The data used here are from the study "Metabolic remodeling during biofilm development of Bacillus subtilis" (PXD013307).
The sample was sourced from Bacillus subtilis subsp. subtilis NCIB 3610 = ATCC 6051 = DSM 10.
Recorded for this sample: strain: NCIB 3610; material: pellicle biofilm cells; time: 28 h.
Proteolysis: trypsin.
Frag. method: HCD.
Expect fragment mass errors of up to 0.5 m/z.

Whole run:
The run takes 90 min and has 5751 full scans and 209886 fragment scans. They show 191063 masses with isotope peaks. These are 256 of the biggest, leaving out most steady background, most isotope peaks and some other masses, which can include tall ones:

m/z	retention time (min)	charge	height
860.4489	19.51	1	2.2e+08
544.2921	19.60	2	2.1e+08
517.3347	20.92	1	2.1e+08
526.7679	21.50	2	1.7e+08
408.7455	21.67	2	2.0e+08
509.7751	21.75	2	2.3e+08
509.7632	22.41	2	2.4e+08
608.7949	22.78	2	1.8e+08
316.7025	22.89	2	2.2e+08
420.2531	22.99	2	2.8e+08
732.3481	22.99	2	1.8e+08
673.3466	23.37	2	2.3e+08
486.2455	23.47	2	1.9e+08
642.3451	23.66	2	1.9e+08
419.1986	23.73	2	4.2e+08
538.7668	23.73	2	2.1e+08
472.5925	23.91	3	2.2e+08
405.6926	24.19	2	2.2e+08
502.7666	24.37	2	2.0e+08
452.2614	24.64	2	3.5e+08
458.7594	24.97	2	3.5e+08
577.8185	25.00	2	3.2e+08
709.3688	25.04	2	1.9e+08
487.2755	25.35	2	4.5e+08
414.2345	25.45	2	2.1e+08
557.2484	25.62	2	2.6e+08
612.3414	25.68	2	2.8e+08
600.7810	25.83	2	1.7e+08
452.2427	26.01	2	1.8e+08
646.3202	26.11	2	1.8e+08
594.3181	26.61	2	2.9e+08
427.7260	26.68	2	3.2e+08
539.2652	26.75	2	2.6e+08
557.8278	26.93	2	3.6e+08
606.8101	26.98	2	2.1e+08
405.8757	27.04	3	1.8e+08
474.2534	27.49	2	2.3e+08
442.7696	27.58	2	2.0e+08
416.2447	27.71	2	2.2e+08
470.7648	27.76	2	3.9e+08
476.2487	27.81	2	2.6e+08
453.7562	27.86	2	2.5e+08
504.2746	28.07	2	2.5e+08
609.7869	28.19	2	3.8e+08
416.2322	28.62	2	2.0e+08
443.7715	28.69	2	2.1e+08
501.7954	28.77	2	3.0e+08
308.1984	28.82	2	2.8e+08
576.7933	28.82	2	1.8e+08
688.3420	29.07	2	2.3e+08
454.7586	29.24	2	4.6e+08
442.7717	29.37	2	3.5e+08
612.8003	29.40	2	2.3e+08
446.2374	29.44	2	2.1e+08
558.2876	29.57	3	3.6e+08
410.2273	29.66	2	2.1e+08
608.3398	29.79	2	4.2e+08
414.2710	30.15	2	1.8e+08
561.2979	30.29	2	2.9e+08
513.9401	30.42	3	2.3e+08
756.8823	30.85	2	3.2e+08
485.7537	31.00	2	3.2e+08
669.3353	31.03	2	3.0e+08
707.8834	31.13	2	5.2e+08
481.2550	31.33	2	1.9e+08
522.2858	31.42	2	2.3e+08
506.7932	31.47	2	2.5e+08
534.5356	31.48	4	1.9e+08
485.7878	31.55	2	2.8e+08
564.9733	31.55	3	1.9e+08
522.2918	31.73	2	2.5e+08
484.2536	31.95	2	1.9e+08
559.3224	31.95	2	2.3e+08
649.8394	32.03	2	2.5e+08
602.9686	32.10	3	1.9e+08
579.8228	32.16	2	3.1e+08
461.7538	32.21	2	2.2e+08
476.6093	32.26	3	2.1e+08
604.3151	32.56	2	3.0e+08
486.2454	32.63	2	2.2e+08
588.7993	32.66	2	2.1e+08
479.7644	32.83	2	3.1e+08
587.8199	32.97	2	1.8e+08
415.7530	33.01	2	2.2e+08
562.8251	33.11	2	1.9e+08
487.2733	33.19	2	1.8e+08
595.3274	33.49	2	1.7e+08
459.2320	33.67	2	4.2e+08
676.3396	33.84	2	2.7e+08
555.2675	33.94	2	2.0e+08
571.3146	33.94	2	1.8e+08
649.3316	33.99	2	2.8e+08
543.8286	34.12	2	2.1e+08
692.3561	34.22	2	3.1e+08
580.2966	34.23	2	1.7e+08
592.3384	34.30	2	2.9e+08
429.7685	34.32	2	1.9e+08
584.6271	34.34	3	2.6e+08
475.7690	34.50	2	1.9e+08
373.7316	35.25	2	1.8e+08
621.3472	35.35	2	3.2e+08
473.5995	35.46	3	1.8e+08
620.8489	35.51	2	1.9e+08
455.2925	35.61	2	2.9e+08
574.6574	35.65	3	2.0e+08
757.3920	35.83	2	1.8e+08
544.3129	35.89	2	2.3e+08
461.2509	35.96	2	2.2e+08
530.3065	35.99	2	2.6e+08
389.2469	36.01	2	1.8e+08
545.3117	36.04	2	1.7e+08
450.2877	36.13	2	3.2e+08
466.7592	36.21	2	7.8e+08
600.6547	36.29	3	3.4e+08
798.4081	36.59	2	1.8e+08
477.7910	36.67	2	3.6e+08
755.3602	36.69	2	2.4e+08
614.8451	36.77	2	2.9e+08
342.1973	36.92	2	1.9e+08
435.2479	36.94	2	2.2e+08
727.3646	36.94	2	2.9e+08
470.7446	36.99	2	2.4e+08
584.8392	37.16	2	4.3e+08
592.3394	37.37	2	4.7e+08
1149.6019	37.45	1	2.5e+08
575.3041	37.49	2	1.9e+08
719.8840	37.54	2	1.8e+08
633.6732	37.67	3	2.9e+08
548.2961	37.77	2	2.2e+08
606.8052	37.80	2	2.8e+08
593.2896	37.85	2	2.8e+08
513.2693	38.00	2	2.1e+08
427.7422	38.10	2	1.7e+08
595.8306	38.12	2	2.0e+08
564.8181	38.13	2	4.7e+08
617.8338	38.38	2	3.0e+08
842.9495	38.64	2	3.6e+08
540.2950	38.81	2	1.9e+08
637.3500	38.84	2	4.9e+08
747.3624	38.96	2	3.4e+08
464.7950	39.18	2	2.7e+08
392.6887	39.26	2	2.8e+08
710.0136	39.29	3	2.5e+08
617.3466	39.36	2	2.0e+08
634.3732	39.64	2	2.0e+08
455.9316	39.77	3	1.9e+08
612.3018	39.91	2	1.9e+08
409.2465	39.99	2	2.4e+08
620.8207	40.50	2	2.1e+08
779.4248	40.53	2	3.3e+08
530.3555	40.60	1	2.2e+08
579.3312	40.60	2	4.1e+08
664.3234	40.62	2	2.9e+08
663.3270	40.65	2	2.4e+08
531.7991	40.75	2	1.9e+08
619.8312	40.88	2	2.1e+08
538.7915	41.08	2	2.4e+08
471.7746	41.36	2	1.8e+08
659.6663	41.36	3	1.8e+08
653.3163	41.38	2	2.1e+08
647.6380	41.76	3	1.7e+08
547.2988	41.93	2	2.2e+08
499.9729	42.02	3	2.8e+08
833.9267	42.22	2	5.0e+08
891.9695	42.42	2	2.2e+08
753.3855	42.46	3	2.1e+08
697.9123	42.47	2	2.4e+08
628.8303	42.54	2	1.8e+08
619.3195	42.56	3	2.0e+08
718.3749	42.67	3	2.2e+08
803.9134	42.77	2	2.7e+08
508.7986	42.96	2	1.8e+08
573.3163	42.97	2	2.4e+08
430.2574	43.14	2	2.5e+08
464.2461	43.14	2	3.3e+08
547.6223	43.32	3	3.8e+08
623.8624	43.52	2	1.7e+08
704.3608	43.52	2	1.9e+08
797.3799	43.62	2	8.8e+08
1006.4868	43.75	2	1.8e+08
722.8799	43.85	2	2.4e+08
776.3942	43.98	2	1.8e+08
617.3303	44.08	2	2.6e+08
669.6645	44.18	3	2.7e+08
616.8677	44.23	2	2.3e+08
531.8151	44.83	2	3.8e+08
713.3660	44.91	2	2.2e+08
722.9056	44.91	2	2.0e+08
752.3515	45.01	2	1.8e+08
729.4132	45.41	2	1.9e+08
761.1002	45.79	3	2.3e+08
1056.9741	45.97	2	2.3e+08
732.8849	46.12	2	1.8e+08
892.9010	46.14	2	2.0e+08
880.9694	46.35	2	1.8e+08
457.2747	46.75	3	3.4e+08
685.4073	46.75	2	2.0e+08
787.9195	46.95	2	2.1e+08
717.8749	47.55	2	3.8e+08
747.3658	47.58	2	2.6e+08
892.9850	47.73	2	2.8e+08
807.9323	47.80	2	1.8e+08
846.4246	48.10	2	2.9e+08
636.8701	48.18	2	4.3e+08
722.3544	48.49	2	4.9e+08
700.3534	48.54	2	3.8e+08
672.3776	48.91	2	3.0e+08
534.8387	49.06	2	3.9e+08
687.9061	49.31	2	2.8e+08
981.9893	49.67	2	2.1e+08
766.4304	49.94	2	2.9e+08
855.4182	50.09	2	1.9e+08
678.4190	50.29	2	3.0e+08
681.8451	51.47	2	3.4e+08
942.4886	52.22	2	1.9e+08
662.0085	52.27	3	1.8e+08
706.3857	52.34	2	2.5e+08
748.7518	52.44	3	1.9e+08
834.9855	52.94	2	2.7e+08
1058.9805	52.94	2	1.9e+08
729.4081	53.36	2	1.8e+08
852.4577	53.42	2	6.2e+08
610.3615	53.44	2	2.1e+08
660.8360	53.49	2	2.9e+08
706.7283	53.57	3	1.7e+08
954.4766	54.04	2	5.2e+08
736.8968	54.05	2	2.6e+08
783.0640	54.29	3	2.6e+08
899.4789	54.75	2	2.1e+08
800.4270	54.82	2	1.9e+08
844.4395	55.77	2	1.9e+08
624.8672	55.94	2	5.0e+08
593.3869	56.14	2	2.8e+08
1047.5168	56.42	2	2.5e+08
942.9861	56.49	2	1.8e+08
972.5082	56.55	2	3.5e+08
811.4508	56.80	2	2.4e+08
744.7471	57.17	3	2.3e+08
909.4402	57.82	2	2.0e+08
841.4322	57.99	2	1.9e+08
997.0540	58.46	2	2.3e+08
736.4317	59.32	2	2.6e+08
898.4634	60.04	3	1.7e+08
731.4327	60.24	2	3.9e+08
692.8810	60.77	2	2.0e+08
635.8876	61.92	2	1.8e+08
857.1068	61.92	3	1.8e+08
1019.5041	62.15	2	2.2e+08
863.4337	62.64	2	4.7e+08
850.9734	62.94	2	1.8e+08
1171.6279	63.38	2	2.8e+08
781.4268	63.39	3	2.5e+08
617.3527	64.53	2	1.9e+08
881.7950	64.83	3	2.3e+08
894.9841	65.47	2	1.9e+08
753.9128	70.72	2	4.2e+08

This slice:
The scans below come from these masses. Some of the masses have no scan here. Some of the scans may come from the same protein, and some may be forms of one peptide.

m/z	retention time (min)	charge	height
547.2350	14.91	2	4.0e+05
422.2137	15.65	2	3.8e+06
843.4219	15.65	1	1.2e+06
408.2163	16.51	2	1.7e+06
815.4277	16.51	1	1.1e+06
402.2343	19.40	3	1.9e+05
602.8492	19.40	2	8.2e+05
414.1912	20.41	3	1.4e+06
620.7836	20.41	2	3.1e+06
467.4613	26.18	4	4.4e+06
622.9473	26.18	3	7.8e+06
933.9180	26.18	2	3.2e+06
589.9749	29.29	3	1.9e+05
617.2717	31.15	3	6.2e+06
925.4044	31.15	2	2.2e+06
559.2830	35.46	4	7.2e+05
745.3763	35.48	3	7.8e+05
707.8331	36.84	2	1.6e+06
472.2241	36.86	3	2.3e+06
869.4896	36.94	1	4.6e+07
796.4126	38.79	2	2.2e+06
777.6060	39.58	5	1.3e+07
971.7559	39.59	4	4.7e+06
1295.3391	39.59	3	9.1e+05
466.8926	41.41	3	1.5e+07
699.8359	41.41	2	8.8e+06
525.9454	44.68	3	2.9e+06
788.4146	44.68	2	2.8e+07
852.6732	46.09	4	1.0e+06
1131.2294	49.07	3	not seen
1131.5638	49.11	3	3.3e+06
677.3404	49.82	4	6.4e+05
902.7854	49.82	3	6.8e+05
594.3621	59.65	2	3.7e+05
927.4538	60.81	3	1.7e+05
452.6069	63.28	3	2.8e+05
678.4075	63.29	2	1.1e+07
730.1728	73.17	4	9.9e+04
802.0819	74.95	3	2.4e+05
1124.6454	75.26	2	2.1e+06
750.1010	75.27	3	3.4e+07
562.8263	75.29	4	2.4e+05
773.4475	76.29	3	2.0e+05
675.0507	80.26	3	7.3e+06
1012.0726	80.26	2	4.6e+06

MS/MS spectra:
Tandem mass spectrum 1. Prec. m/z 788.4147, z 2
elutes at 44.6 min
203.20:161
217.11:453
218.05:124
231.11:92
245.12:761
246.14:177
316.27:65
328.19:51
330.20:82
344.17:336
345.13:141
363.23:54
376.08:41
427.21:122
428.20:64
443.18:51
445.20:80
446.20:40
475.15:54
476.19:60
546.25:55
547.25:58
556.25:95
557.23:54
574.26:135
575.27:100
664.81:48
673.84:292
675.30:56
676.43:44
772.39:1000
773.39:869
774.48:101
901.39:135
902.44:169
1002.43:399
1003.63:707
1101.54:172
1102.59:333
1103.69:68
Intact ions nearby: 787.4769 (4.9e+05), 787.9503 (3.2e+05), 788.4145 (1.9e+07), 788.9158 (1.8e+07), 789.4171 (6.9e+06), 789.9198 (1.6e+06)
Best candidate: VMPFVTEPGAAISTR - 99%
Fragment annotation: 203.20 -> a2, 231.11 -> b2, 328.19 -> b3, 363.23 -> y3, 475.15 -> b4, 476.19 -> y4, 546.25 -> a5, 547.25 -> y5, 556.25 -> b5-H2O, 574.26 -> b5, 673.84 -> y13²⁺, 772.39 -> y8, 901.39 -> y9 or b8, 1002.43 -> y10, 1101.54 -> y11

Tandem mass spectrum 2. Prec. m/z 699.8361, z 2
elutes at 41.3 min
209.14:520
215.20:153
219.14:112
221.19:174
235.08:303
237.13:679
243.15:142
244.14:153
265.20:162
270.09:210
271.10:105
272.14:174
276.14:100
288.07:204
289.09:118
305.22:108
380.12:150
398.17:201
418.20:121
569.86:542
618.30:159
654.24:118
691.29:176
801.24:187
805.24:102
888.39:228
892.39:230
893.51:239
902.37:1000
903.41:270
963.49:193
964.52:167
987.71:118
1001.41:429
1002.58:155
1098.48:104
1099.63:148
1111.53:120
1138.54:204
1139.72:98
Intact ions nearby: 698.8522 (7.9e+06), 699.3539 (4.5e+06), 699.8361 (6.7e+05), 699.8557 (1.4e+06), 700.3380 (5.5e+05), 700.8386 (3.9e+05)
Best candidate: YPHVTFFMSGGR - 99%
Fragment annotation: 243.15 -> b2-H2O, 272.14 -> y3-NH3, 289.09 -> y3, 380.12 -> b3-H2O, 398.17 -> b3, 569.86 -> y10²⁺, 618.30 -> y11²⁺, 654.24 -> y6, 801.24 -> y7, 892.39 -> b7, 902.37 -> y8, 903.41 -> y8 isotope, 1001.41 -> y9, 1002.58 -> y9 isotope, 1138.54 -> y10, 1139.72 -> y10 isotope

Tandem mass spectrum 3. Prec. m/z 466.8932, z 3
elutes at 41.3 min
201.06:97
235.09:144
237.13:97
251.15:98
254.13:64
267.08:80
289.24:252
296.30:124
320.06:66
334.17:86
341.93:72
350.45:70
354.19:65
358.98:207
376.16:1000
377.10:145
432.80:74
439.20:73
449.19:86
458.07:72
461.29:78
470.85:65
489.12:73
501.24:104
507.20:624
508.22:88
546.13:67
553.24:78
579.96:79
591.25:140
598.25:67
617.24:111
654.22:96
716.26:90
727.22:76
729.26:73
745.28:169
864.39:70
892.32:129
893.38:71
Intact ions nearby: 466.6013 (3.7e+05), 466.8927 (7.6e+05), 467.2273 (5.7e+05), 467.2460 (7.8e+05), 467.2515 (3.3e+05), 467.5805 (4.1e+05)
Same neutral mass as scan 2, at another charge and at about the same time. Shared peaks include that scan's b7, y3 and y6.
Best candidate: YPHVTFFMSGGR - 99%
Fragment annotation: 254.13 -> y5²⁺, 289.24 -> y3, 376.16 -> y4, 377.10 -> y4 isotope, 489.12 -> y5-H2O, 501.24 -> y9²⁺, 507.20 -> y5, 508.22 -> y5 isotope, 598.25 -> b5, 654.22 -> y6, 727.22 -> b6-H2O, 745.28 -> b6, 892.32 -> b7, 893.38 -> b7 isotope

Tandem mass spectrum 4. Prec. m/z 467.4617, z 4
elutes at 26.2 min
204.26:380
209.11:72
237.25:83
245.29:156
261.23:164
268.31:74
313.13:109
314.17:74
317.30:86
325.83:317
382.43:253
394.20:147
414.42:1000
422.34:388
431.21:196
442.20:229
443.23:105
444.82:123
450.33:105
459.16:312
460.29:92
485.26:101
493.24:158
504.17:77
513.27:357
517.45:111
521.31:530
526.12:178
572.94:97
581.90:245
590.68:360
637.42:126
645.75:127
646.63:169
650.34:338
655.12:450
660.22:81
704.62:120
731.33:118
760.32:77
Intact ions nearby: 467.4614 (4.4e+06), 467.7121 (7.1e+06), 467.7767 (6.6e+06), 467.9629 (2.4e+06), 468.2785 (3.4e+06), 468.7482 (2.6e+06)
Best candidate: QSDEVEEDRFFSHNK - 99%
Fragment annotation: 261.23 -> y2, 313.13 -> b3-H2O, 394.20 -> y9³⁺, 442.20 -> b4-H2O, 485.26 -> y4, 513.27 -> y12³⁺, 526.12 -> y8²⁺, 590.68 -> y9²⁺, 655.12 -> y10²⁺, 704.62 -> y11²⁺

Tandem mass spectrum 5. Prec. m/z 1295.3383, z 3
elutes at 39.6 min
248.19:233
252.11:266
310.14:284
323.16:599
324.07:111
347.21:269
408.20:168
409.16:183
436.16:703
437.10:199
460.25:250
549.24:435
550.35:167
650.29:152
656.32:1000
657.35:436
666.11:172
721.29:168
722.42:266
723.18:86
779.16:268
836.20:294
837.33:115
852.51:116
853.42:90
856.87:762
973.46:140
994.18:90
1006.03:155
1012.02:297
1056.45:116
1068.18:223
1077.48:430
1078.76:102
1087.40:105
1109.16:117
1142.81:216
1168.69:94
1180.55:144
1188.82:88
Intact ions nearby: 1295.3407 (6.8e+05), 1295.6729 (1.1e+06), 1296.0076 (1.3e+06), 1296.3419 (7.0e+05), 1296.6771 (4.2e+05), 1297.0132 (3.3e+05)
Best candidate: GGHAIITADHGNADILITESGEPHTAHTTNPVPVIVTK - 99%
Fragment annotation: 248.19 -> y2, 252.11 -> b3, 323.16 -> b4, 347.21 -> y3, 408.20 -> a5, 436.16 -> b5, 437.10 -> b5 isotope, 460.25 -> y4, 549.24 -> b6, 550.35 -> b6 isotope, 650.29 -> b7, 656.32 -> y6, 657.35 -> y6 isotope, 666.11 -> b14²⁺, 721.29 -> b8, 722.42 -> b15²⁺, 779.16 -> b16²⁺, 836.20 -> b9, 837.33 -> b9 isotope, 852.51 -> y8, 856.87 -> y16²⁺, 973.46 -> b10, 994.18 -> b20²⁺, 1087.40 -> b22²⁺, 1168.69 -> y11

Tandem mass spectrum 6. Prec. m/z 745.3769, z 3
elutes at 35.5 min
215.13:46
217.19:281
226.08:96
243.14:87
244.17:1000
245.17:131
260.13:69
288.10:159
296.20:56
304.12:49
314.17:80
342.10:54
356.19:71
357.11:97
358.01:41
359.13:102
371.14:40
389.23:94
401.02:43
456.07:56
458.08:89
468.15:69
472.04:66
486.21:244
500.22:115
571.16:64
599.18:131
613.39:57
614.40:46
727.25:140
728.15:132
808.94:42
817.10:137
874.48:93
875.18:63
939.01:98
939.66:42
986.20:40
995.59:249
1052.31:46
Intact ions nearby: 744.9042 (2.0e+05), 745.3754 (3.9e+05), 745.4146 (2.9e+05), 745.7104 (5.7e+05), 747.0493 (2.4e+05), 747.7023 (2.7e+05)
Best candidate: MIIEDYGGEVPRDRDELVK - 90%
Fragment annotation: 217.19 -> a2, 244.17 -> b4²⁺, 359.13 -> y3, 817.10 -> y14²⁺, 874.48 -> y7 or y15²⁺, 1052.31 -> y18²⁺

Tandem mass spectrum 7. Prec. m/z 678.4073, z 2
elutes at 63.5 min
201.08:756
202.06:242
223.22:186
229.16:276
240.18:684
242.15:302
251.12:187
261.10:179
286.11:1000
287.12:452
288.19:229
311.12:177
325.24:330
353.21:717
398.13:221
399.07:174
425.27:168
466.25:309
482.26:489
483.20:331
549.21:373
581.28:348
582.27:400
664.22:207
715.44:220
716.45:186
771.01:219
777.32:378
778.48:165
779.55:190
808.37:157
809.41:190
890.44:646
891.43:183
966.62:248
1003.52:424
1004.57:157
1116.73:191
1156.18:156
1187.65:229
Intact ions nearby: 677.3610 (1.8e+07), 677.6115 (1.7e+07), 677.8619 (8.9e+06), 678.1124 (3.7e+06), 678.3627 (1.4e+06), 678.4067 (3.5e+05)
Best candidate: PAALIILDGFGLR - 99%
Fragment annotation: 240.18 -> b3, 288.19 -> y2, 353.21 -> b4, 466.25 -> b5, 549.21 -> y5, 664.22 -> y6, 777.32 -> y7, 778.48 -> y7 isotope, 890.44 -> y8, 891.43 -> y8 isotope, 1003.52 -> y9, 1004.57 -> y9 isotope, 1116.73 -> y10, 1187.65 -> y11

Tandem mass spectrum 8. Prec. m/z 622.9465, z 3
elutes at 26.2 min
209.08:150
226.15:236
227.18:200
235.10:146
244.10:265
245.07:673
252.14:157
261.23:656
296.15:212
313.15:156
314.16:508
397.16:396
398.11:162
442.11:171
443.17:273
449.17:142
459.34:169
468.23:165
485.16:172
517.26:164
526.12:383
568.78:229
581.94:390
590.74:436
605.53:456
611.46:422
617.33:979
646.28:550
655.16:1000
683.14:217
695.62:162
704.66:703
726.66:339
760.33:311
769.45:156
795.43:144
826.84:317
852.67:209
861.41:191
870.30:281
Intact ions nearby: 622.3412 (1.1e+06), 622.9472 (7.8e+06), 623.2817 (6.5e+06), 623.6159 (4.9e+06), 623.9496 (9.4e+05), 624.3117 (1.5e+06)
Same neutral mass as scan 4, in a different charge state and at about the same time. The peaks in common include that scan's y2, y4, y8²⁺, y9²⁺, y10²⁺ and y11²⁺.
Best candidate: QSDEVEEDRFFSHNK - 99%
Fragment annotation: 244.10 -> y2-NH3, 261.23 -> y2, 313.15 -> b3-H2O, 442.11 -> b4-H2O, 443.17 -> b4-NH3, 459.34 -> y7-H2O²⁺, 468.23 -> y7²⁺ or y4-NH3, 485.16 -> y4, 526.12 -> y8²⁺, 590.74 -> y9²⁺, 617.33 -> precursor-H2O³⁺, 655.16 -> y10²⁺, 704.66 -> y11²⁺, 826.84 -> y13²⁺, 870.30 -> y14²⁺

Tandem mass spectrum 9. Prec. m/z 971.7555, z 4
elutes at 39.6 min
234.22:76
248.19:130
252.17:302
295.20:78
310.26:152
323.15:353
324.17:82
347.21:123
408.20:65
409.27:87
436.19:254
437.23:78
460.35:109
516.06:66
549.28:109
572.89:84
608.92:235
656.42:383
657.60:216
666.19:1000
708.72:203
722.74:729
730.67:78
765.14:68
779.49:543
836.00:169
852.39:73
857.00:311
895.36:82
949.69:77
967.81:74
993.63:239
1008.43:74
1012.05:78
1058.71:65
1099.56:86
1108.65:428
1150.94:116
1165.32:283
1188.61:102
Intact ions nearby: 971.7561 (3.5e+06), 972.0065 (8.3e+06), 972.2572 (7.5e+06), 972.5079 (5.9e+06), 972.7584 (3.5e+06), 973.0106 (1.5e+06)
Same neutral mass as scan 5, in a different charge state and at about the same time. Shared peaks include that scan's b5, b6, b14²⁺, b15²⁺, y2, y3, y4 and y6.
Best candidate: GGHAIITADHGNADILITESGEPHTAHTTNPVPVIVTK - 90%
Fragment annotation: 234.22 -> b3-H2O, 248.19 -> y2, 252.17 -> b3, 295.20 -> a4, 323.15 -> b4, 347.21 -> y3, 408.20 -> a5, 436.19 -> b5, 437.23 -> b5 isotope, 460.35 -> y4, 549.28 -> b6, 572.89 -> b12²⁺, 656.42 -> y6, 657.60 -> y6 isotope, 666.19 -> b14²⁺, 722.74 -> b15²⁺, 1099.56 -> y21-NH3²⁺ or y21-H2O²⁺

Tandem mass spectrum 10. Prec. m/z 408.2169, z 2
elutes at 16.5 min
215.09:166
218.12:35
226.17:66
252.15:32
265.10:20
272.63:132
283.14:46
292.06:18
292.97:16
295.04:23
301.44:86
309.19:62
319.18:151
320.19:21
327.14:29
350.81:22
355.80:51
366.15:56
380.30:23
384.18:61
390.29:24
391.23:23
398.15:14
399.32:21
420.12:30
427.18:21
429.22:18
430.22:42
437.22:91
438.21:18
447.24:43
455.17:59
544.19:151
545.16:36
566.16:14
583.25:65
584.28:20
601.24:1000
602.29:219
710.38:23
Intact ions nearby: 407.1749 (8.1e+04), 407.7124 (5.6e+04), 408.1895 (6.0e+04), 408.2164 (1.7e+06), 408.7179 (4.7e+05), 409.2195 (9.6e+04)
Best candidate: DVGPQTAK - 99%
Fragment annotation: 215.09 -> b2, 218.12 -> y2, 272.63 -> y5²⁺, 301.44 -> y6²⁺, 319.18 -> y3, 350.81 -> y7²⁺, 399.32 -> precursor-H2O²⁺, 429.22 -> y4-H2O, 430.22 -> y4-NH3, 447.24 -> y4, 544.19 -> y5, 545.16 -> y5 isotope, 583.25 -> y6-H2O, 601.24 -> y6, 602.29 -> y6 isotope

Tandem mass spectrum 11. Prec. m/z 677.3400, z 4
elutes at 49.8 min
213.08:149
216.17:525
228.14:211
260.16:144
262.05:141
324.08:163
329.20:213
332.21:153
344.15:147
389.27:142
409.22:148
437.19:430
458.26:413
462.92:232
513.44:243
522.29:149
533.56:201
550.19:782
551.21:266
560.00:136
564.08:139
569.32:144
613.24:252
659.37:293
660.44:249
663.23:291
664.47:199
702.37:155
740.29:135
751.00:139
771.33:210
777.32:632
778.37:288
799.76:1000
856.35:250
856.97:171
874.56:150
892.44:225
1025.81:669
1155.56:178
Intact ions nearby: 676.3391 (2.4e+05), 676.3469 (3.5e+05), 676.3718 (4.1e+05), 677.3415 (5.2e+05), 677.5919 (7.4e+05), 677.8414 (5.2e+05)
Best candidate: HDAIILNFANPDMVGHSGMVEPTIK - 99%
Fragment annotation: 260.16 -> y2, 324.08 -> b3, 332.21 -> b6²⁺, 344.15 -> y3-NH3 or y6²⁺, 389.27 -> b7²⁺, 409.22 -> a4 or y7²⁺, 437.19 -> b4, 458.26 -> y4, 462.92 -> b8²⁺ or y13³⁺, 522.29 -> a5, 533.56 -> y15³⁺, 550.19 -> b5, 551.21 -> b5 isotope, 569.32 -> y5-H2O, 663.23 -> b6, 751.00 -> y14²⁺, 777.32 -> b7, 778.37 -> b7 isotope, 799.76 -> y15²⁺, 856.35 -> y16²⁺ or y8-H2O, 874.56 -> y8, 1155.56 -> y11

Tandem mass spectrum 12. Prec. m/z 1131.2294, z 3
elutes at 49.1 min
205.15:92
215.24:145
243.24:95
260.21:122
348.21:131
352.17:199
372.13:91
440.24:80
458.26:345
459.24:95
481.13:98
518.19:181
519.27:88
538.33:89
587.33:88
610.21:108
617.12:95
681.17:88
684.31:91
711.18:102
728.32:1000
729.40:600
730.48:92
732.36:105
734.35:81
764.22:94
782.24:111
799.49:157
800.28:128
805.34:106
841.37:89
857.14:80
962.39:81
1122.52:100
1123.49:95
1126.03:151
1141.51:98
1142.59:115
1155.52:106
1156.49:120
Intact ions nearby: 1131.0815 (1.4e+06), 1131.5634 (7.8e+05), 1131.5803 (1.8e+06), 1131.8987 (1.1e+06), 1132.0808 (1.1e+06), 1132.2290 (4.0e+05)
Relative to scan 11, the neutral mass is about 685.34 Da heavier. The peaks in common include that scan's y2, y4, y11 and y15²⁺. Moved by the same mass, divided by the ion's charge: that scan's b4 to 1122.52 (b10 here), b7²⁺ to 732.36 (b13²⁺ here).
Best candidate: EIEADKHDAIILNFANPDMVGHSGMVEPTIK - 90%
Fragment annotation: 243.24 -> b2 or y2-NH3, 260.21 -> y2, 372.13 -> b3, 440.24 -> y4-H2O, 458.26 -> y4, 459.24 -> y4 isotope, 587.33 -> y5, 732.36 -> b13²⁺, 799.49 -> y15²⁺, 805.34 -> b7-H2O or b14²⁺, 841.37 -> b15²⁺, 857.14 -> y24³⁺, 1122.52 -> b10, 1155.52 -> y11

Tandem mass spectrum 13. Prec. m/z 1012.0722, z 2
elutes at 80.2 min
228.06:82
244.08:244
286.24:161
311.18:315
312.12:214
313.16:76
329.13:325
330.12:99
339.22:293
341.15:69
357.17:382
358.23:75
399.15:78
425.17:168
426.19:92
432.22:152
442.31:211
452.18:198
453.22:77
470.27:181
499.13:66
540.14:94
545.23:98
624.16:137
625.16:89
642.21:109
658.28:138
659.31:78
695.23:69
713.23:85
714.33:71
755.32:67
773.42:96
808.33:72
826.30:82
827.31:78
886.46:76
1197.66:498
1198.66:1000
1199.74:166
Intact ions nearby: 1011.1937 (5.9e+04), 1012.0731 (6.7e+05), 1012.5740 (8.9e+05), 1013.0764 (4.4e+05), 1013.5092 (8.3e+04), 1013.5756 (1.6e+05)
Best candidate: EGGILGDLAPTLLDLLGVEK - 99%
Fragment annotation: 244.08 -> b3, 329.13 -> a4, 339.22 -> b4-H2O, 357.17 -> b4, 432.22 -> y4, 442.31 -> a5, 452.18 -> b5-H2O, 470.27 -> b5, 499.13 -> a6, 545.23 -> y5, 624.16 -> b7-H2O, 642.21 -> b7, 658.28 -> y6, 659.31 -> y6 isotope, 755.32 -> b8, 773.42 -> y7, 808.33 -> b9-H2O, 826.30 -> b9, 886.46 -> y8, 1197.66 -> y11

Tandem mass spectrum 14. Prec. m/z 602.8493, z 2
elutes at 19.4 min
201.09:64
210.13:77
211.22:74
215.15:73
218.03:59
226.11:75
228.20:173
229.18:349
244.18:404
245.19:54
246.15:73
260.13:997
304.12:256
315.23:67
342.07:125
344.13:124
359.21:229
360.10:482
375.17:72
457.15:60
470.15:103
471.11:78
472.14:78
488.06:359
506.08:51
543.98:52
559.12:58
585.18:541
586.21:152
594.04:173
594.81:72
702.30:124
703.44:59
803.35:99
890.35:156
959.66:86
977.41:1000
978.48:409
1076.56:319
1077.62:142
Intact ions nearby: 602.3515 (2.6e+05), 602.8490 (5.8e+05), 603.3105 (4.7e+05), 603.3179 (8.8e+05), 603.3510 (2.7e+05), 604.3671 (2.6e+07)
Best candidate: KVSSTTIQGGVK - 99%
Fragment annotation: 210.13 -> b2-H2O, 228.20 -> b2, 246.15 -> y2, 315.23 -> b3, 342.07 -> y4-H2O, 359.21 -> b7²⁺, 360.10 -> y4, 470.15 -> y5-H2O, 488.06 -> y5, 594.04 -> precursor-H2O²⁺, 702.30 -> y7, 703.44 -> y7 isotope, 803.35 -> y8, 890.35 -> y9, 977.41 -> y10, 978.48 -> y10 isotope, 1076.56 -> y11, 1077.62 -> y11 isotope

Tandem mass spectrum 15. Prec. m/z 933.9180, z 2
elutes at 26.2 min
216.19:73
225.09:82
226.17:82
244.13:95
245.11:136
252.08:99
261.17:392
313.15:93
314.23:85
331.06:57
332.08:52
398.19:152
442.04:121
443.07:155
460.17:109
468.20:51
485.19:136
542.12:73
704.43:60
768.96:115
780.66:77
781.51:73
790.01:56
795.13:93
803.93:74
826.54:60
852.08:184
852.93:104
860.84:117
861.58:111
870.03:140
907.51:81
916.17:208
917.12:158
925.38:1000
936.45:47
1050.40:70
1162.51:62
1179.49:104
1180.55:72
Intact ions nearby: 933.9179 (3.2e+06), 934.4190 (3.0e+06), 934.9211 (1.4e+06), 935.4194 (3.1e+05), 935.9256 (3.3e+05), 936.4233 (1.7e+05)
Same neutral mass as scan 4, at another charge and at about the same time. The peaks in common include scan 4's y2, y4 and y11²⁺.
Best candidate: QSDEVEEDRFFSHNK - 99%
Fragment annotation: 216.19 -> b2, 244.13 -> y2-NH3, 261.17 -> y2, 313.15 -> b3-H2O, 331.06 -> b3, 398.19 -> y3, 442.04 -> b4-H2O, 443.07 -> b4-NH3, 460.17 -> b4, 485.19 -> y4, 542.12 -> b5-NH3, 704.43 -> y11²⁺, 768.96 -> y12²⁺, 803.93 -> b13²⁺, 826.54 -> y13²⁺, 860.84 -> b14²⁺ or y14-H2O²⁺, 870.03 -> y14²⁺, 925.38 -> precursor-H2O²⁺, 1050.40 -> y8, 1162.51 -> y9-NH3, 1179.49 -> y9, 1180.55 -> y9 isotope

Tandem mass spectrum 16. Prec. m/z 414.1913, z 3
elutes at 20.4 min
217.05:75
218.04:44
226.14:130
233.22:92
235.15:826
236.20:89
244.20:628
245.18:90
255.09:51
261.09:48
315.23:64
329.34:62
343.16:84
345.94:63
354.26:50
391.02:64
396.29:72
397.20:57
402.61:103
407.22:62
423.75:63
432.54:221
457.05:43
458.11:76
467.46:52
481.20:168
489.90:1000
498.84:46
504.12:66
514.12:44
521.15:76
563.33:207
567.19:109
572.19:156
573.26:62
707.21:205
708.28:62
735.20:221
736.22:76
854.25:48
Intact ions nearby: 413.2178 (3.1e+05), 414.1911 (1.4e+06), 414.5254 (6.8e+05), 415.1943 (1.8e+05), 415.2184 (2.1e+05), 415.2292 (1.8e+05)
Best candidate: DFDRGENYPK - 99%
Fragment annotation: 226.14 -> y2-H2O, 235.15 -> a2, 244.20 -> y2, 261.09 -> y4²⁺, 354.26 -> y6²⁺, 407.22 -> y3, 432.54 -> y7²⁺, 481.20 -> y8-NH3²⁺ or y8-H2O²⁺, 489.90 -> y8²⁺, 504.12 -> y4-NH3, 521.15 -> y4, 563.33 -> y9²⁺, 707.21 -> y6, 708.28 -> y6 isotope

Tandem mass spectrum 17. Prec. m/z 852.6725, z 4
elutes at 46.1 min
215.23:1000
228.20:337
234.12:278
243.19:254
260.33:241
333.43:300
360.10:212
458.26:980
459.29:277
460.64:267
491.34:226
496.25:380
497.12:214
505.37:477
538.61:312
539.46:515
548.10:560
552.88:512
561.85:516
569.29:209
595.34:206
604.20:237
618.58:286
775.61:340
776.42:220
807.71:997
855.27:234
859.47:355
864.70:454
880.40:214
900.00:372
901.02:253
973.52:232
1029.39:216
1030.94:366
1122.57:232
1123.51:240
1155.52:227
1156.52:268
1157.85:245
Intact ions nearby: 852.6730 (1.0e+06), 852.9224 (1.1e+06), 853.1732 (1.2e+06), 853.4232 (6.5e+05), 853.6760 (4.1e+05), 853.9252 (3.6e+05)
Against scan 12, the neutral mass is about 15.99 Da heavier. Shared peaks include scan 12's b10, y2 and y4. Moved by the same mass, divided by the ion's charge: that scan's y15²⁺ to 807.71.
Best candidate: EIEADKHDAIILNFANPDM(+15.99)VGHSGMVEPTIK - 75%; EIEADKHDAIILNFANPDMVGHSGM(+15.99)VEPTIK - 15%
Positional isomers that this scan does not fully resolve.
Fragment annotation (first sequence): 215.23 -> a2, 243.19 -> b2 or y2-NH3, 260.33 -> y2, 458.26 -> y4, 459.29 -> y4 isotope, 505.37 -> b9²⁺, 538.61 -> y15³⁺, 561.85 -> b10²⁺, 569.29 -> y5-H2O, 618.58 -> b11²⁺, 807.71 -> y15²⁺, 864.70 -> y16²⁺ or b24³⁺, 900.00 -> y17²⁺, 973.52 -> y18²⁺, 1030.94 -> y19²⁺, 1122.57 -> b10, 1155.52 -> y11 or b21²⁺

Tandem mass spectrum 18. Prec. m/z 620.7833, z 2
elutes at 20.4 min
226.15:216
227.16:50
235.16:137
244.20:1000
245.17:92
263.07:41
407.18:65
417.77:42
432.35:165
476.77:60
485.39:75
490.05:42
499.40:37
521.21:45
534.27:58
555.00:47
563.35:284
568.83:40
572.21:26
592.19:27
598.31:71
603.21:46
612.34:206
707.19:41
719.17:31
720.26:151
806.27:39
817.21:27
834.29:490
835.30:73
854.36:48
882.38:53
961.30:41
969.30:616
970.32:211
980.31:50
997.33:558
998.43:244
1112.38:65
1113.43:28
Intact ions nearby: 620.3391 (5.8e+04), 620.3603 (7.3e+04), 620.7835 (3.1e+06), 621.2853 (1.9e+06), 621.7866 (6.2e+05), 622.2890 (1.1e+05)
Same neutral mass as scan 16, in a different charge state and at about the same time. Recurring here: that scan's y2, y3, y4, y6, y7²⁺ and y9²⁺.
Best candidate: DFDRGENYPK - 99%
Fragment annotation: 226.15 -> y2-H2O, 235.16 -> a2, 244.20 -> y2, 263.07 -> b2, 407.18 -> y3, 432.35 -> y7²⁺, 521.21 -> y4, 534.27 -> b4, 563.35 -> y9²⁺, 707.19 -> y6, 720.26 -> b6, 806.27 -> a7, 817.21 -> b7-NH3, 834.29 -> b7, 835.30 -> b7 isotope, 961.30 -> y8-NH3, 980.31 -> b8-NH3, 997.33 -> b8, 998.43 -> b8 isotope

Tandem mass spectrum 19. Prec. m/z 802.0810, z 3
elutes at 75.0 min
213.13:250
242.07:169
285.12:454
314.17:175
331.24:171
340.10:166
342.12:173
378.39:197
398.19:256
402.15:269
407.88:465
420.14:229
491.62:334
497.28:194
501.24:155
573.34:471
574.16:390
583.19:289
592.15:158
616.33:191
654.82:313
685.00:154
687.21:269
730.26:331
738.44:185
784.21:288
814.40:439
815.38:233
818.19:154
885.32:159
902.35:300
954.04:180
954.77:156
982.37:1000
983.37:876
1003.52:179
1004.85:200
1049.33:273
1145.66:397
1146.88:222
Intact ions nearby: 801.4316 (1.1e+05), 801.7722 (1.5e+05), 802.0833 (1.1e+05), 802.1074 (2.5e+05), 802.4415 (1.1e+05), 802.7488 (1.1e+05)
Best candidate: no peptide assigned

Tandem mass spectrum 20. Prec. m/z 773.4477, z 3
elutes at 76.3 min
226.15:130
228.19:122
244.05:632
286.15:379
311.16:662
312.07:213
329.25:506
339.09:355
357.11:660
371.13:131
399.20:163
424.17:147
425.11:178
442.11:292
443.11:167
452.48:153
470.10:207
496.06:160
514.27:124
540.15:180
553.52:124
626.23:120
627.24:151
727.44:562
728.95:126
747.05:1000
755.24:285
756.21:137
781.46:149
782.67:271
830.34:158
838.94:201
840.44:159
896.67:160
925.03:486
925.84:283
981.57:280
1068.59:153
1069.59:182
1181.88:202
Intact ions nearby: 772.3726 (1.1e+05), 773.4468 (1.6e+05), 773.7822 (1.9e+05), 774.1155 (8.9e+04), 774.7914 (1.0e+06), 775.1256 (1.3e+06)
Best candidate: EGGILGDLAPTLLDLLGVEK(+70.04)PK - 45%
Fragment annotation: 226.15 -> y2-H2O or b3-H2O, 244.05 -> y2 or b3, 286.15 -> y4²⁺, 339.09 -> b4-H2O, 357.11 -> b4, 424.17 -> y3-H2O, 425.11 -> y3-NH3, 442.11 -> y3, 470.10 -> b5, 626.23 -> b13²⁺, 727.44 -> y6, 747.05 -> y13²⁺, 755.24 -> b8, 756.21 -> b8 isotope, 782.67 -> y14²⁺, 838.94 -> y15²⁺, 840.44 -> y7, 896.67 -> y16²⁺, 925.03 -> y17²⁺, 981.57 -> y18²⁺, 1068.59 -> y9

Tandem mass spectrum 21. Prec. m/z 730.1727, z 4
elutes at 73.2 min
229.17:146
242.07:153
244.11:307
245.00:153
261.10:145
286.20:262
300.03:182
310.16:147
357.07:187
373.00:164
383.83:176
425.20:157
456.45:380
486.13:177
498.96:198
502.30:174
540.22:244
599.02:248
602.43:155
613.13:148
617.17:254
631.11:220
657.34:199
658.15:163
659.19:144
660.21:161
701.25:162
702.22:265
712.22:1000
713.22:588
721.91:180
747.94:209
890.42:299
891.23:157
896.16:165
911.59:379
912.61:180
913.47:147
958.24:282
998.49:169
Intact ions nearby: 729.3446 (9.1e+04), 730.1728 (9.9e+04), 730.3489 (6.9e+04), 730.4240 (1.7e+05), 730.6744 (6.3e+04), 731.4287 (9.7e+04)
Best candidate: EGITLREGGILGDLAPTLLDLLGVEKPK - 90%
Fragment annotation: 244.11 -> y2, 300.03 -> b3, 599.02 -> b12²⁺, 657.34 -> y6, 890.42 -> y17²⁺, 911.59 -> y26³⁺, 998.49 -> y9

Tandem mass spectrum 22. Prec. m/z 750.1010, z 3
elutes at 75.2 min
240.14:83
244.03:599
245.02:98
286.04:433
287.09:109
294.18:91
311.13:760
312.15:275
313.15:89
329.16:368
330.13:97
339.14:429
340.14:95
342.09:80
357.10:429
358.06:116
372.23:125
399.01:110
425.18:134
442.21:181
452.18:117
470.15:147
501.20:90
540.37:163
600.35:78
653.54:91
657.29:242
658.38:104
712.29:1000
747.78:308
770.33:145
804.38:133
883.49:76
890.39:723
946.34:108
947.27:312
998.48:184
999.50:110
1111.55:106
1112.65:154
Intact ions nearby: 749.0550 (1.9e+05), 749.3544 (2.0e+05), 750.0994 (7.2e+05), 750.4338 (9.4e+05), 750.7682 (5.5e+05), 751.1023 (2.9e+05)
Against scan 13, this peptide measures about 225.15 Da heavier. The peaks in common include that scan's b4 and b5. Shifted by that mass: scan 13's y4 to 657.29 (y6 here), y5 to 770.33 (y7 here), y6 to 883.49 (y8 here), y7 to 998.48 (y9 here), y8 to 1111.55 (y10 here).
Best candidate: EGGILGDLAPTLLDLLGVEKPK - 99%
Fragment annotation: 244.03 -> y2 or b3, 329.16 -> y6²⁺, 339.14 -> b4-H2O, 357.10 -> b4, 358.06 -> b4 isotope, 372.23 -> y3, 442.21 -> a5 or y8²⁺, 452.18 -> b5-H2O, 470.15 -> b5, 501.20 -> y4, 600.35 -> y5, 657.29 -> y6, 658.38 -> y6 isotope, 712.29 -> y13²⁺, 747.78 -> y14²⁺, 770.33 -> y7, 804.38 -> y15²⁺, 883.49 -> y8, 890.39 -> y17²⁺, 946.34 -> y18²⁺, 998.48 -> y9, 999.50 -> y9 isotope, 1111.55 -> y10

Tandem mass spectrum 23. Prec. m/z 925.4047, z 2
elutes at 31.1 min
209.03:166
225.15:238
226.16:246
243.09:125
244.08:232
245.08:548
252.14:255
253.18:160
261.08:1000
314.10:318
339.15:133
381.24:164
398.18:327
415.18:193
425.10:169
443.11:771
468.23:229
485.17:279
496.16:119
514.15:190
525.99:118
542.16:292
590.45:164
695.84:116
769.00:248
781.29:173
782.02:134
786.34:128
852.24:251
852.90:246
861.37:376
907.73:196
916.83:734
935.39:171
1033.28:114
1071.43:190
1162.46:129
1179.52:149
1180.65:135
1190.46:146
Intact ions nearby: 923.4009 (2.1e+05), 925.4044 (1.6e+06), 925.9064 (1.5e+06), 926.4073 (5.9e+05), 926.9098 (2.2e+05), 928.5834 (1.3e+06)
Relative to scan 8, the neutral mass is about 17.02 Da lighter. Shared peaks include scan 8's y2, y4, y8²⁺ and y9²⁺.
Best candidate: (-17.03)-QSDEVEEDRFFSHNK - 99%
Fragment annotation: 243.09 -> y2-H2O, 244.08 -> y2-NH3, 261.08 -> y2, 314.10 -> b3, 381.24 -> y3-NH3, 398.18 -> y3, 415.18 -> a4, 425.10 -> b4-H2O, 443.11 -> b4, 468.23 -> y4-NH3 or y7²⁺, 485.17 -> y4, 514.15 -> a5, 525.99 -> y8²⁺, 542.16 -> b5, 590.45 -> y9²⁺, 769.00 -> y12²⁺, 916.83 -> precursor-H2O²⁺, 935.39 -> y7, 1071.43 -> b9, 1162.46 -> y9-NH3, 1179.52 -> y9, 1180.65 -> y9 isotope, 1190.46 -> a10

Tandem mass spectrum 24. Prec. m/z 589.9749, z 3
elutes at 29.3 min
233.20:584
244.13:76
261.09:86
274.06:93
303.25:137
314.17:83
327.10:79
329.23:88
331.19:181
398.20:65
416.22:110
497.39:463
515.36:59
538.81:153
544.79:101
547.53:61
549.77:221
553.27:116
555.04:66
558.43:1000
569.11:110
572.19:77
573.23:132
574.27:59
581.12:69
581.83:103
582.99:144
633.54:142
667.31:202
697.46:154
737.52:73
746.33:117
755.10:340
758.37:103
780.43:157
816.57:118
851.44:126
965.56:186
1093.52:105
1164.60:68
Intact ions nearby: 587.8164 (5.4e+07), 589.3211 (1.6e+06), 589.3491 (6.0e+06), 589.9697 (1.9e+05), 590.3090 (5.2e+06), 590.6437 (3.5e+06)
Best candidate: unidentified

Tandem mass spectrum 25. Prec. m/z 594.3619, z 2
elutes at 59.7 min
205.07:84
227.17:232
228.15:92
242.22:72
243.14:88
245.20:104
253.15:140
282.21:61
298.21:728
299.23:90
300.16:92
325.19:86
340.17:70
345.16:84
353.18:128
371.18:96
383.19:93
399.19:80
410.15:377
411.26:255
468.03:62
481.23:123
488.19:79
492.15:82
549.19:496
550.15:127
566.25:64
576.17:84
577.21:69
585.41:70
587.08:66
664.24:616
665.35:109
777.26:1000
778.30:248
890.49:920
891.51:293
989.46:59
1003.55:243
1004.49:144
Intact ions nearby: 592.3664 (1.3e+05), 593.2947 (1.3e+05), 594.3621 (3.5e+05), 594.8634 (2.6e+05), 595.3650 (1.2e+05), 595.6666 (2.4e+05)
Against scan 7, this peptide measures about 168.09 Da lighter. The peaks in common include that scan's y5, y6, y7, y8 and y9. Moved by the same mass: scan 7's b5 to 298.21 (b3 here).
Best candidate: ALIILDGFGLR - 99%
Fragment annotation: 298.21 -> b3, 345.16 -> y3, 383.19 -> a4, 411.26 -> b4, 492.15 -> y4, 549.19 -> y5, 550.15 -> y5 isotope, 585.41 -> precursor-H2O²⁺, 664.24 -> y6, 665.35 -> y6 isotope, 777.26 -> y7, 778.30 -> y7 isotope, 890.49 -> y8, 891.51 -> y8 isotope, 1003.55 -> y9, 1004.49 -> y9 isotope

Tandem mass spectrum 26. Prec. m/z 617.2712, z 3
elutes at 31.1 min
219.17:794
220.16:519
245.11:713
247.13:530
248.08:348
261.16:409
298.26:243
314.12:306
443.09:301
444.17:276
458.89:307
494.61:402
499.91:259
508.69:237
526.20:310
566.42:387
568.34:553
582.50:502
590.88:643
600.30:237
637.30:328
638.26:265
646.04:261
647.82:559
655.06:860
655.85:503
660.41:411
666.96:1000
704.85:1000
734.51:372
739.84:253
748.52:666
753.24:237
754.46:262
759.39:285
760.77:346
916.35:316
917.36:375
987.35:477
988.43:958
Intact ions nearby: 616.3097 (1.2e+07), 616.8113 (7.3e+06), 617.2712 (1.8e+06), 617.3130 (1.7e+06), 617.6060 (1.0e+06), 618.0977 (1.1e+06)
The same neutral mass as scan 23, in a different charge state and at about the same time. The peaks in common include that scan's b3, b4, y2 and y8²⁺.
Best candidate: (-17.03)-QSDEVEEDRFFSHNK - 90%
Fragment annotation: 261.16 -> y2, 314.12 -> b3, 443.09 -> b4, 526.20 -> y8²⁺, 646.04 -> y10-H2O²⁺, 655.06 -> y10²⁺

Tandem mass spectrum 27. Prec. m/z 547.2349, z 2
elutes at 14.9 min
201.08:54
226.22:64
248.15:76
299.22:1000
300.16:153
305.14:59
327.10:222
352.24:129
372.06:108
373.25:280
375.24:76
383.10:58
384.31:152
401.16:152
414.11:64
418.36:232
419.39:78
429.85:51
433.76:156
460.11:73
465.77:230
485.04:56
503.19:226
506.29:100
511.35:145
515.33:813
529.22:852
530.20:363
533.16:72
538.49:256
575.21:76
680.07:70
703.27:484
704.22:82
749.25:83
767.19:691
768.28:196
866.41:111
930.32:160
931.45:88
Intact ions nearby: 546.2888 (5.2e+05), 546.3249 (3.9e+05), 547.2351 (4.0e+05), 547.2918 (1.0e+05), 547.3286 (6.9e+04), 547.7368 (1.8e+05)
Best candidate: YYSM(+15.99)DRDK - 99%
Fragment annotation: 299.22 -> a2, 327.10 -> b2, 375.24 -> y6-H2O²⁺, 384.31 -> y6²⁺, 401.16 -> y3-NH3, 414.11 -> b3, 418.36 -> y3, 419.39 -> y3 isotope, 465.77 -> y7²⁺, 538.49 -> precursor-H2O²⁺, 680.07 -> y5, 749.25 -> y6-H2O, 767.19 -> y6, 768.28 -> y6 isotope, 930.32 -> y7, 931.45 -> y7 isotope

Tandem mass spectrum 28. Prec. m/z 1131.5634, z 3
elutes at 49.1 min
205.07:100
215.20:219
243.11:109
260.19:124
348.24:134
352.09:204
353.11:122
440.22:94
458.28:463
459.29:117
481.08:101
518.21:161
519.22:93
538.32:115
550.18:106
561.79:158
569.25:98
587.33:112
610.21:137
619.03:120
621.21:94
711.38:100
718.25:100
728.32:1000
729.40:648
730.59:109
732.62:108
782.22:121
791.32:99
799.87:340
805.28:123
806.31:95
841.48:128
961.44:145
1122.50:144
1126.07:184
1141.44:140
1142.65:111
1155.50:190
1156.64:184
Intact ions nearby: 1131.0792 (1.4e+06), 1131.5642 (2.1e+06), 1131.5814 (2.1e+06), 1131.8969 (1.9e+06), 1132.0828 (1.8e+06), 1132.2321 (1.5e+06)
Best candidate: EIEADKHDAIILNFANPDMVGHSGMVEPTIK selected as M+1 - 80%; EIEADKHDAIILN(+0.98)FANPDMVGHSGMVEPTIK - 5%
The 1 Da shift has two readings: isotope or deamidation.
Fragment annotation (first sequence): 215.20 -> a2, 243.11 -> b2, 260.19 -> y2, 440.22 -> y4-H2O, 458.28 -> y4, 459.29 -> y4 isotope, 561.79 -> b10²⁺, 587.33 -> y5, 799.87 -> y15²⁺, 961.44 -> y9, 1122.50 -> b10, 1155.50 -> y11

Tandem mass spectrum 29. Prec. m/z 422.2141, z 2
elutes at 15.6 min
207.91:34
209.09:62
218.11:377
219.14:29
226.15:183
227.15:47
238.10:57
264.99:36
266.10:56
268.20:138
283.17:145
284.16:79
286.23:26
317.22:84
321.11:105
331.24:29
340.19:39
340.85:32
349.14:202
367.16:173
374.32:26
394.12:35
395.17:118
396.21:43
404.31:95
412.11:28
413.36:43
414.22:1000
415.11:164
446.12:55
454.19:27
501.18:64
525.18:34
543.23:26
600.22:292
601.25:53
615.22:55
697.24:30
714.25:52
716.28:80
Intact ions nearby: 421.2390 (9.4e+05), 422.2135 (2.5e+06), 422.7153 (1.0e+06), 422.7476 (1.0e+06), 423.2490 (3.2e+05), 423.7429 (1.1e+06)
Best candidate: ENGEPVAK - 99%
Fragment annotation: 218.11 -> y2, 226.15 -> b2-H2O, 283.17 -> b3-H2O, 317.22 -> y3, 412.11 -> b4-H2O, 414.22 -> y4, 415.11 -> y4 isotope, 525.18 -> y5-H2O, 543.23 -> y5, 600.22 -> y6, 601.25 -> y6 isotope, 697.24 -> b7, 714.25 -> y7

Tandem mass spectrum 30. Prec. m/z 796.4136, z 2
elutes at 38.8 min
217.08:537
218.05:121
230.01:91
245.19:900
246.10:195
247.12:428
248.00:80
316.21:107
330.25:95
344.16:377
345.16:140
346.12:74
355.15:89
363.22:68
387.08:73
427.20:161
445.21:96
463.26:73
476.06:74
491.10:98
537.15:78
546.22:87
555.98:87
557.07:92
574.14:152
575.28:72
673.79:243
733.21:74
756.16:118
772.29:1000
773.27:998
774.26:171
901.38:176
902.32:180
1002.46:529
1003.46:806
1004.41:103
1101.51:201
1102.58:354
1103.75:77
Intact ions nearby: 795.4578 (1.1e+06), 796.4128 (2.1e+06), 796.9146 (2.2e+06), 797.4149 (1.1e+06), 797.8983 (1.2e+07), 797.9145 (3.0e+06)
Compared with scan 1, this peptide measures about 16.00 Da heavier. Shared peaks include scan 1's y3, y4, y8, y10, y11 and y13²⁺. Shifted by that mass: that scan's b2 to 247.12, b3 to 344.16, b4 to 491.10.
Best candidate: VM(+15.99)PFVTEPGAAISTR - 99%
Fragment annotation: 247.12 -> b2, 316.21 -> a3, 344.16 -> b3, 363.22 -> y3, 387.08 -> y8²⁺, 463.26 -> a4, 476.06 -> y4, 491.10 -> b4, 673.79 -> y13²⁺, 772.29 -> y8, 901.38 -> y9, 1002.46 -> y10, 1101.51 -> y11

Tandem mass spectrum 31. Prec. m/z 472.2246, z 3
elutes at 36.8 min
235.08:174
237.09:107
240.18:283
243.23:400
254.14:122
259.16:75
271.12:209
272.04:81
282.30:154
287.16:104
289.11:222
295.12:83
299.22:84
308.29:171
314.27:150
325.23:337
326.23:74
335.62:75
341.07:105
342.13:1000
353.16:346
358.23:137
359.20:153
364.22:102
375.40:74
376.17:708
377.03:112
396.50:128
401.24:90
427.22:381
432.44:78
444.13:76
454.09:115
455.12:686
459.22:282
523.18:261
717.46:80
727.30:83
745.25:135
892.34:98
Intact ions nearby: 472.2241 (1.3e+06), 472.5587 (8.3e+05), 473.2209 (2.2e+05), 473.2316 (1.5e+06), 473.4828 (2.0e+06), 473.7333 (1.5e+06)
Relative to scan 3, this peptide measures about 15.99 Da heavier. The peaks in common include that scan's b6, b7, y3 and y4. Moved by the same mass: scan 3's y5 to 523.18.
Best candidate: YPHVTFFM(+15.99)SGGR - 99%
Fragment annotation: 271.12 -> y3-H2O, 289.11 -> y3, 335.62 -> y6²⁺, 358.23 -> y4-H2O, 359.20 -> y4-NH3, 364.22 -> b6-H2O²⁺, 376.17 -> y4, 377.03 -> y4 isotope, 523.18 -> y5, 727.30 -> b6-H2O, 745.25 -> b6, 892.34 -> b7

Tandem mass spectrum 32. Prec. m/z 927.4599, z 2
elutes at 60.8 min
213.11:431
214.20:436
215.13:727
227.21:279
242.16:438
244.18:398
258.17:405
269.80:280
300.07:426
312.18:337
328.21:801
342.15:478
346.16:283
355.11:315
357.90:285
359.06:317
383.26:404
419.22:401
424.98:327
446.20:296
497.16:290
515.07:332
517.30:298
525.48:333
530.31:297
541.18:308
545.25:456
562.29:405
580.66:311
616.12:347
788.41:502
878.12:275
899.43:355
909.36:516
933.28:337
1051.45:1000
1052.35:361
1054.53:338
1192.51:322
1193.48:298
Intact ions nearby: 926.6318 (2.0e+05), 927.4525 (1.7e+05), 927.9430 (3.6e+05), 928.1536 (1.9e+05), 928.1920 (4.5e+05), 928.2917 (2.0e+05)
Best candidate: not identified

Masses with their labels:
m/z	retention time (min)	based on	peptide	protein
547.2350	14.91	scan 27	YYSM(+15.99)DRDK	gpmI
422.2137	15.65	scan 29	ENGEPVAK	gpmI
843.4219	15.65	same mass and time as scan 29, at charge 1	ENGEPVAK	gpmI
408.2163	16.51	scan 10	DVGPQTAK	gpmI
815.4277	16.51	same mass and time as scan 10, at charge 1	DVGPQTAK	gpmI
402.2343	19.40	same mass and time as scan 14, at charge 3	KVSSTTIQGGVK	phoD
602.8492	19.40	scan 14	KVSSTTIQGGVK	phoD
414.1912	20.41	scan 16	DFDRGENYPK	gpmI
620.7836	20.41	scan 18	DFDRGENYPK	gpmI
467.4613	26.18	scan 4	QSDEVEEDRFFSHNK	phoD
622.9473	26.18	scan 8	QSDEVEEDRFFSHNK	phoD
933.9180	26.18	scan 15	QSDEVEEDRFFSHNK	phoD
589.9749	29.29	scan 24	unknown	-
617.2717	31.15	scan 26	(-17.03)-QSDEVEEDRFFSHNK	phoD
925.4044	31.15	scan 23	(-17.03)-QSDEVEEDRFFSHNK	phoD
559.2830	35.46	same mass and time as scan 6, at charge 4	MIIEDYGGEVPRDRDELVK	nth
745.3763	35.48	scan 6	MIIEDYGGEVPRDRDELVK	nth
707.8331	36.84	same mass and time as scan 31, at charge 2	YPHVTFFM(+15.99)SGGR	gpmI
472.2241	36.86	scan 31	YPHVTFFM(+15.99)SGGR	gpmI
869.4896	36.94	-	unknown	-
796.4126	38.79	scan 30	VM(+15.99)PFVTEPGAAISTR	phoD
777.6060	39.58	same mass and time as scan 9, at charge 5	GGHAIITADHGNADILITESGEPHTAHTTNPVPVIVTK	gpmI
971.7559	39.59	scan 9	GGHAIITADHGNADILITESGEPHTAHTTNPVPVIVTK	gpmI
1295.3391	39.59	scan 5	GGHAIITADHGNADILITESGEPHTAHTTNPVPVIVTK	gpmI
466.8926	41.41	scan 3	YPHVTFFMSGGR	gpmI
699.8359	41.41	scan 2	YPHVTFFMSGGR	gpmI
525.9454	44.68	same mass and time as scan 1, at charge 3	VMPFVTEPGAAISTR	phoD
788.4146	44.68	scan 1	VMPFVTEPGAAISTR	phoD
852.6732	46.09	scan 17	EIEADKHDAIILNFANPDM(+15.99)VGHSGMVEPTIK (site uncertain)	gpmI
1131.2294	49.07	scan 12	EIEADKHDAIILNFANPDMVGHSGMVEPTIK	gpmI
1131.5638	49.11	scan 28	EIEADKHDAIILNFANPDMVGHSGMVEPTIK selected as M+1 (uncertain)	gpmI
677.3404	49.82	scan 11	HDAIILNFANPDMVGHSGMVEPTIK	gpmI
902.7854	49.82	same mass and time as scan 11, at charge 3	HDAIILNFANPDMVGHSGMVEPTIK	gpmI
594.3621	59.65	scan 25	ALIILDGFGLR	gpmI
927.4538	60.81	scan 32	unknown	-
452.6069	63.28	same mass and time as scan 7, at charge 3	PAALIILDGFGLR	gpmI
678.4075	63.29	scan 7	PAALIILDGFGLR	gpmI
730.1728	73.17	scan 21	EGITLREGGILGDLAPTLLDLLGVEKPK	gpmI
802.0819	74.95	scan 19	unknown	-
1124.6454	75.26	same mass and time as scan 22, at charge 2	EGGILGDLAPTLLDLLGVEKPK	gpmI
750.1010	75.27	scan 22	EGGILGDLAPTLLDLLGVEKPK	gpmI
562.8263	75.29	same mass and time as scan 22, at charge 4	EGGILGDLAPTLLDLLGVEKPK	gpmI
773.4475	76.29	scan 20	EGGILGDLAPTLLDLLGVEK(+70.04)PK (only a guess)	gpmI, if the peptide is right
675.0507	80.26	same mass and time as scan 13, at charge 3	EGGILGDLAPTLLDLLGVEK	gpmI
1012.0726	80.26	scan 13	EGGILGDLAPTLLDLLGVEK	gpmI

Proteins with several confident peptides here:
- Scans 1, 4, 8, 14, 15, 23, 26 and 30: 3 peptides of Alkaline phosphatase D (phoD, P42251). These scans cover residues 514-528 and 542-568 of its 583 residues.
- Scans 2, 3, 5, 7, 9, 10, 11, 12, 13, 16, 17, 18, 21, 22, 25, 27, 28, 29 and 31: 13 peptides of 2,3-bisphosphoglycerate-independent phosphoglycerate mutase (gpmI, P39773). These scans cover residues 5-17, 154-161, 186-193, 241-248, 279-288, 337-348, 386-416 and 436-501 of its 511 residues. Scan 20 may belong here too.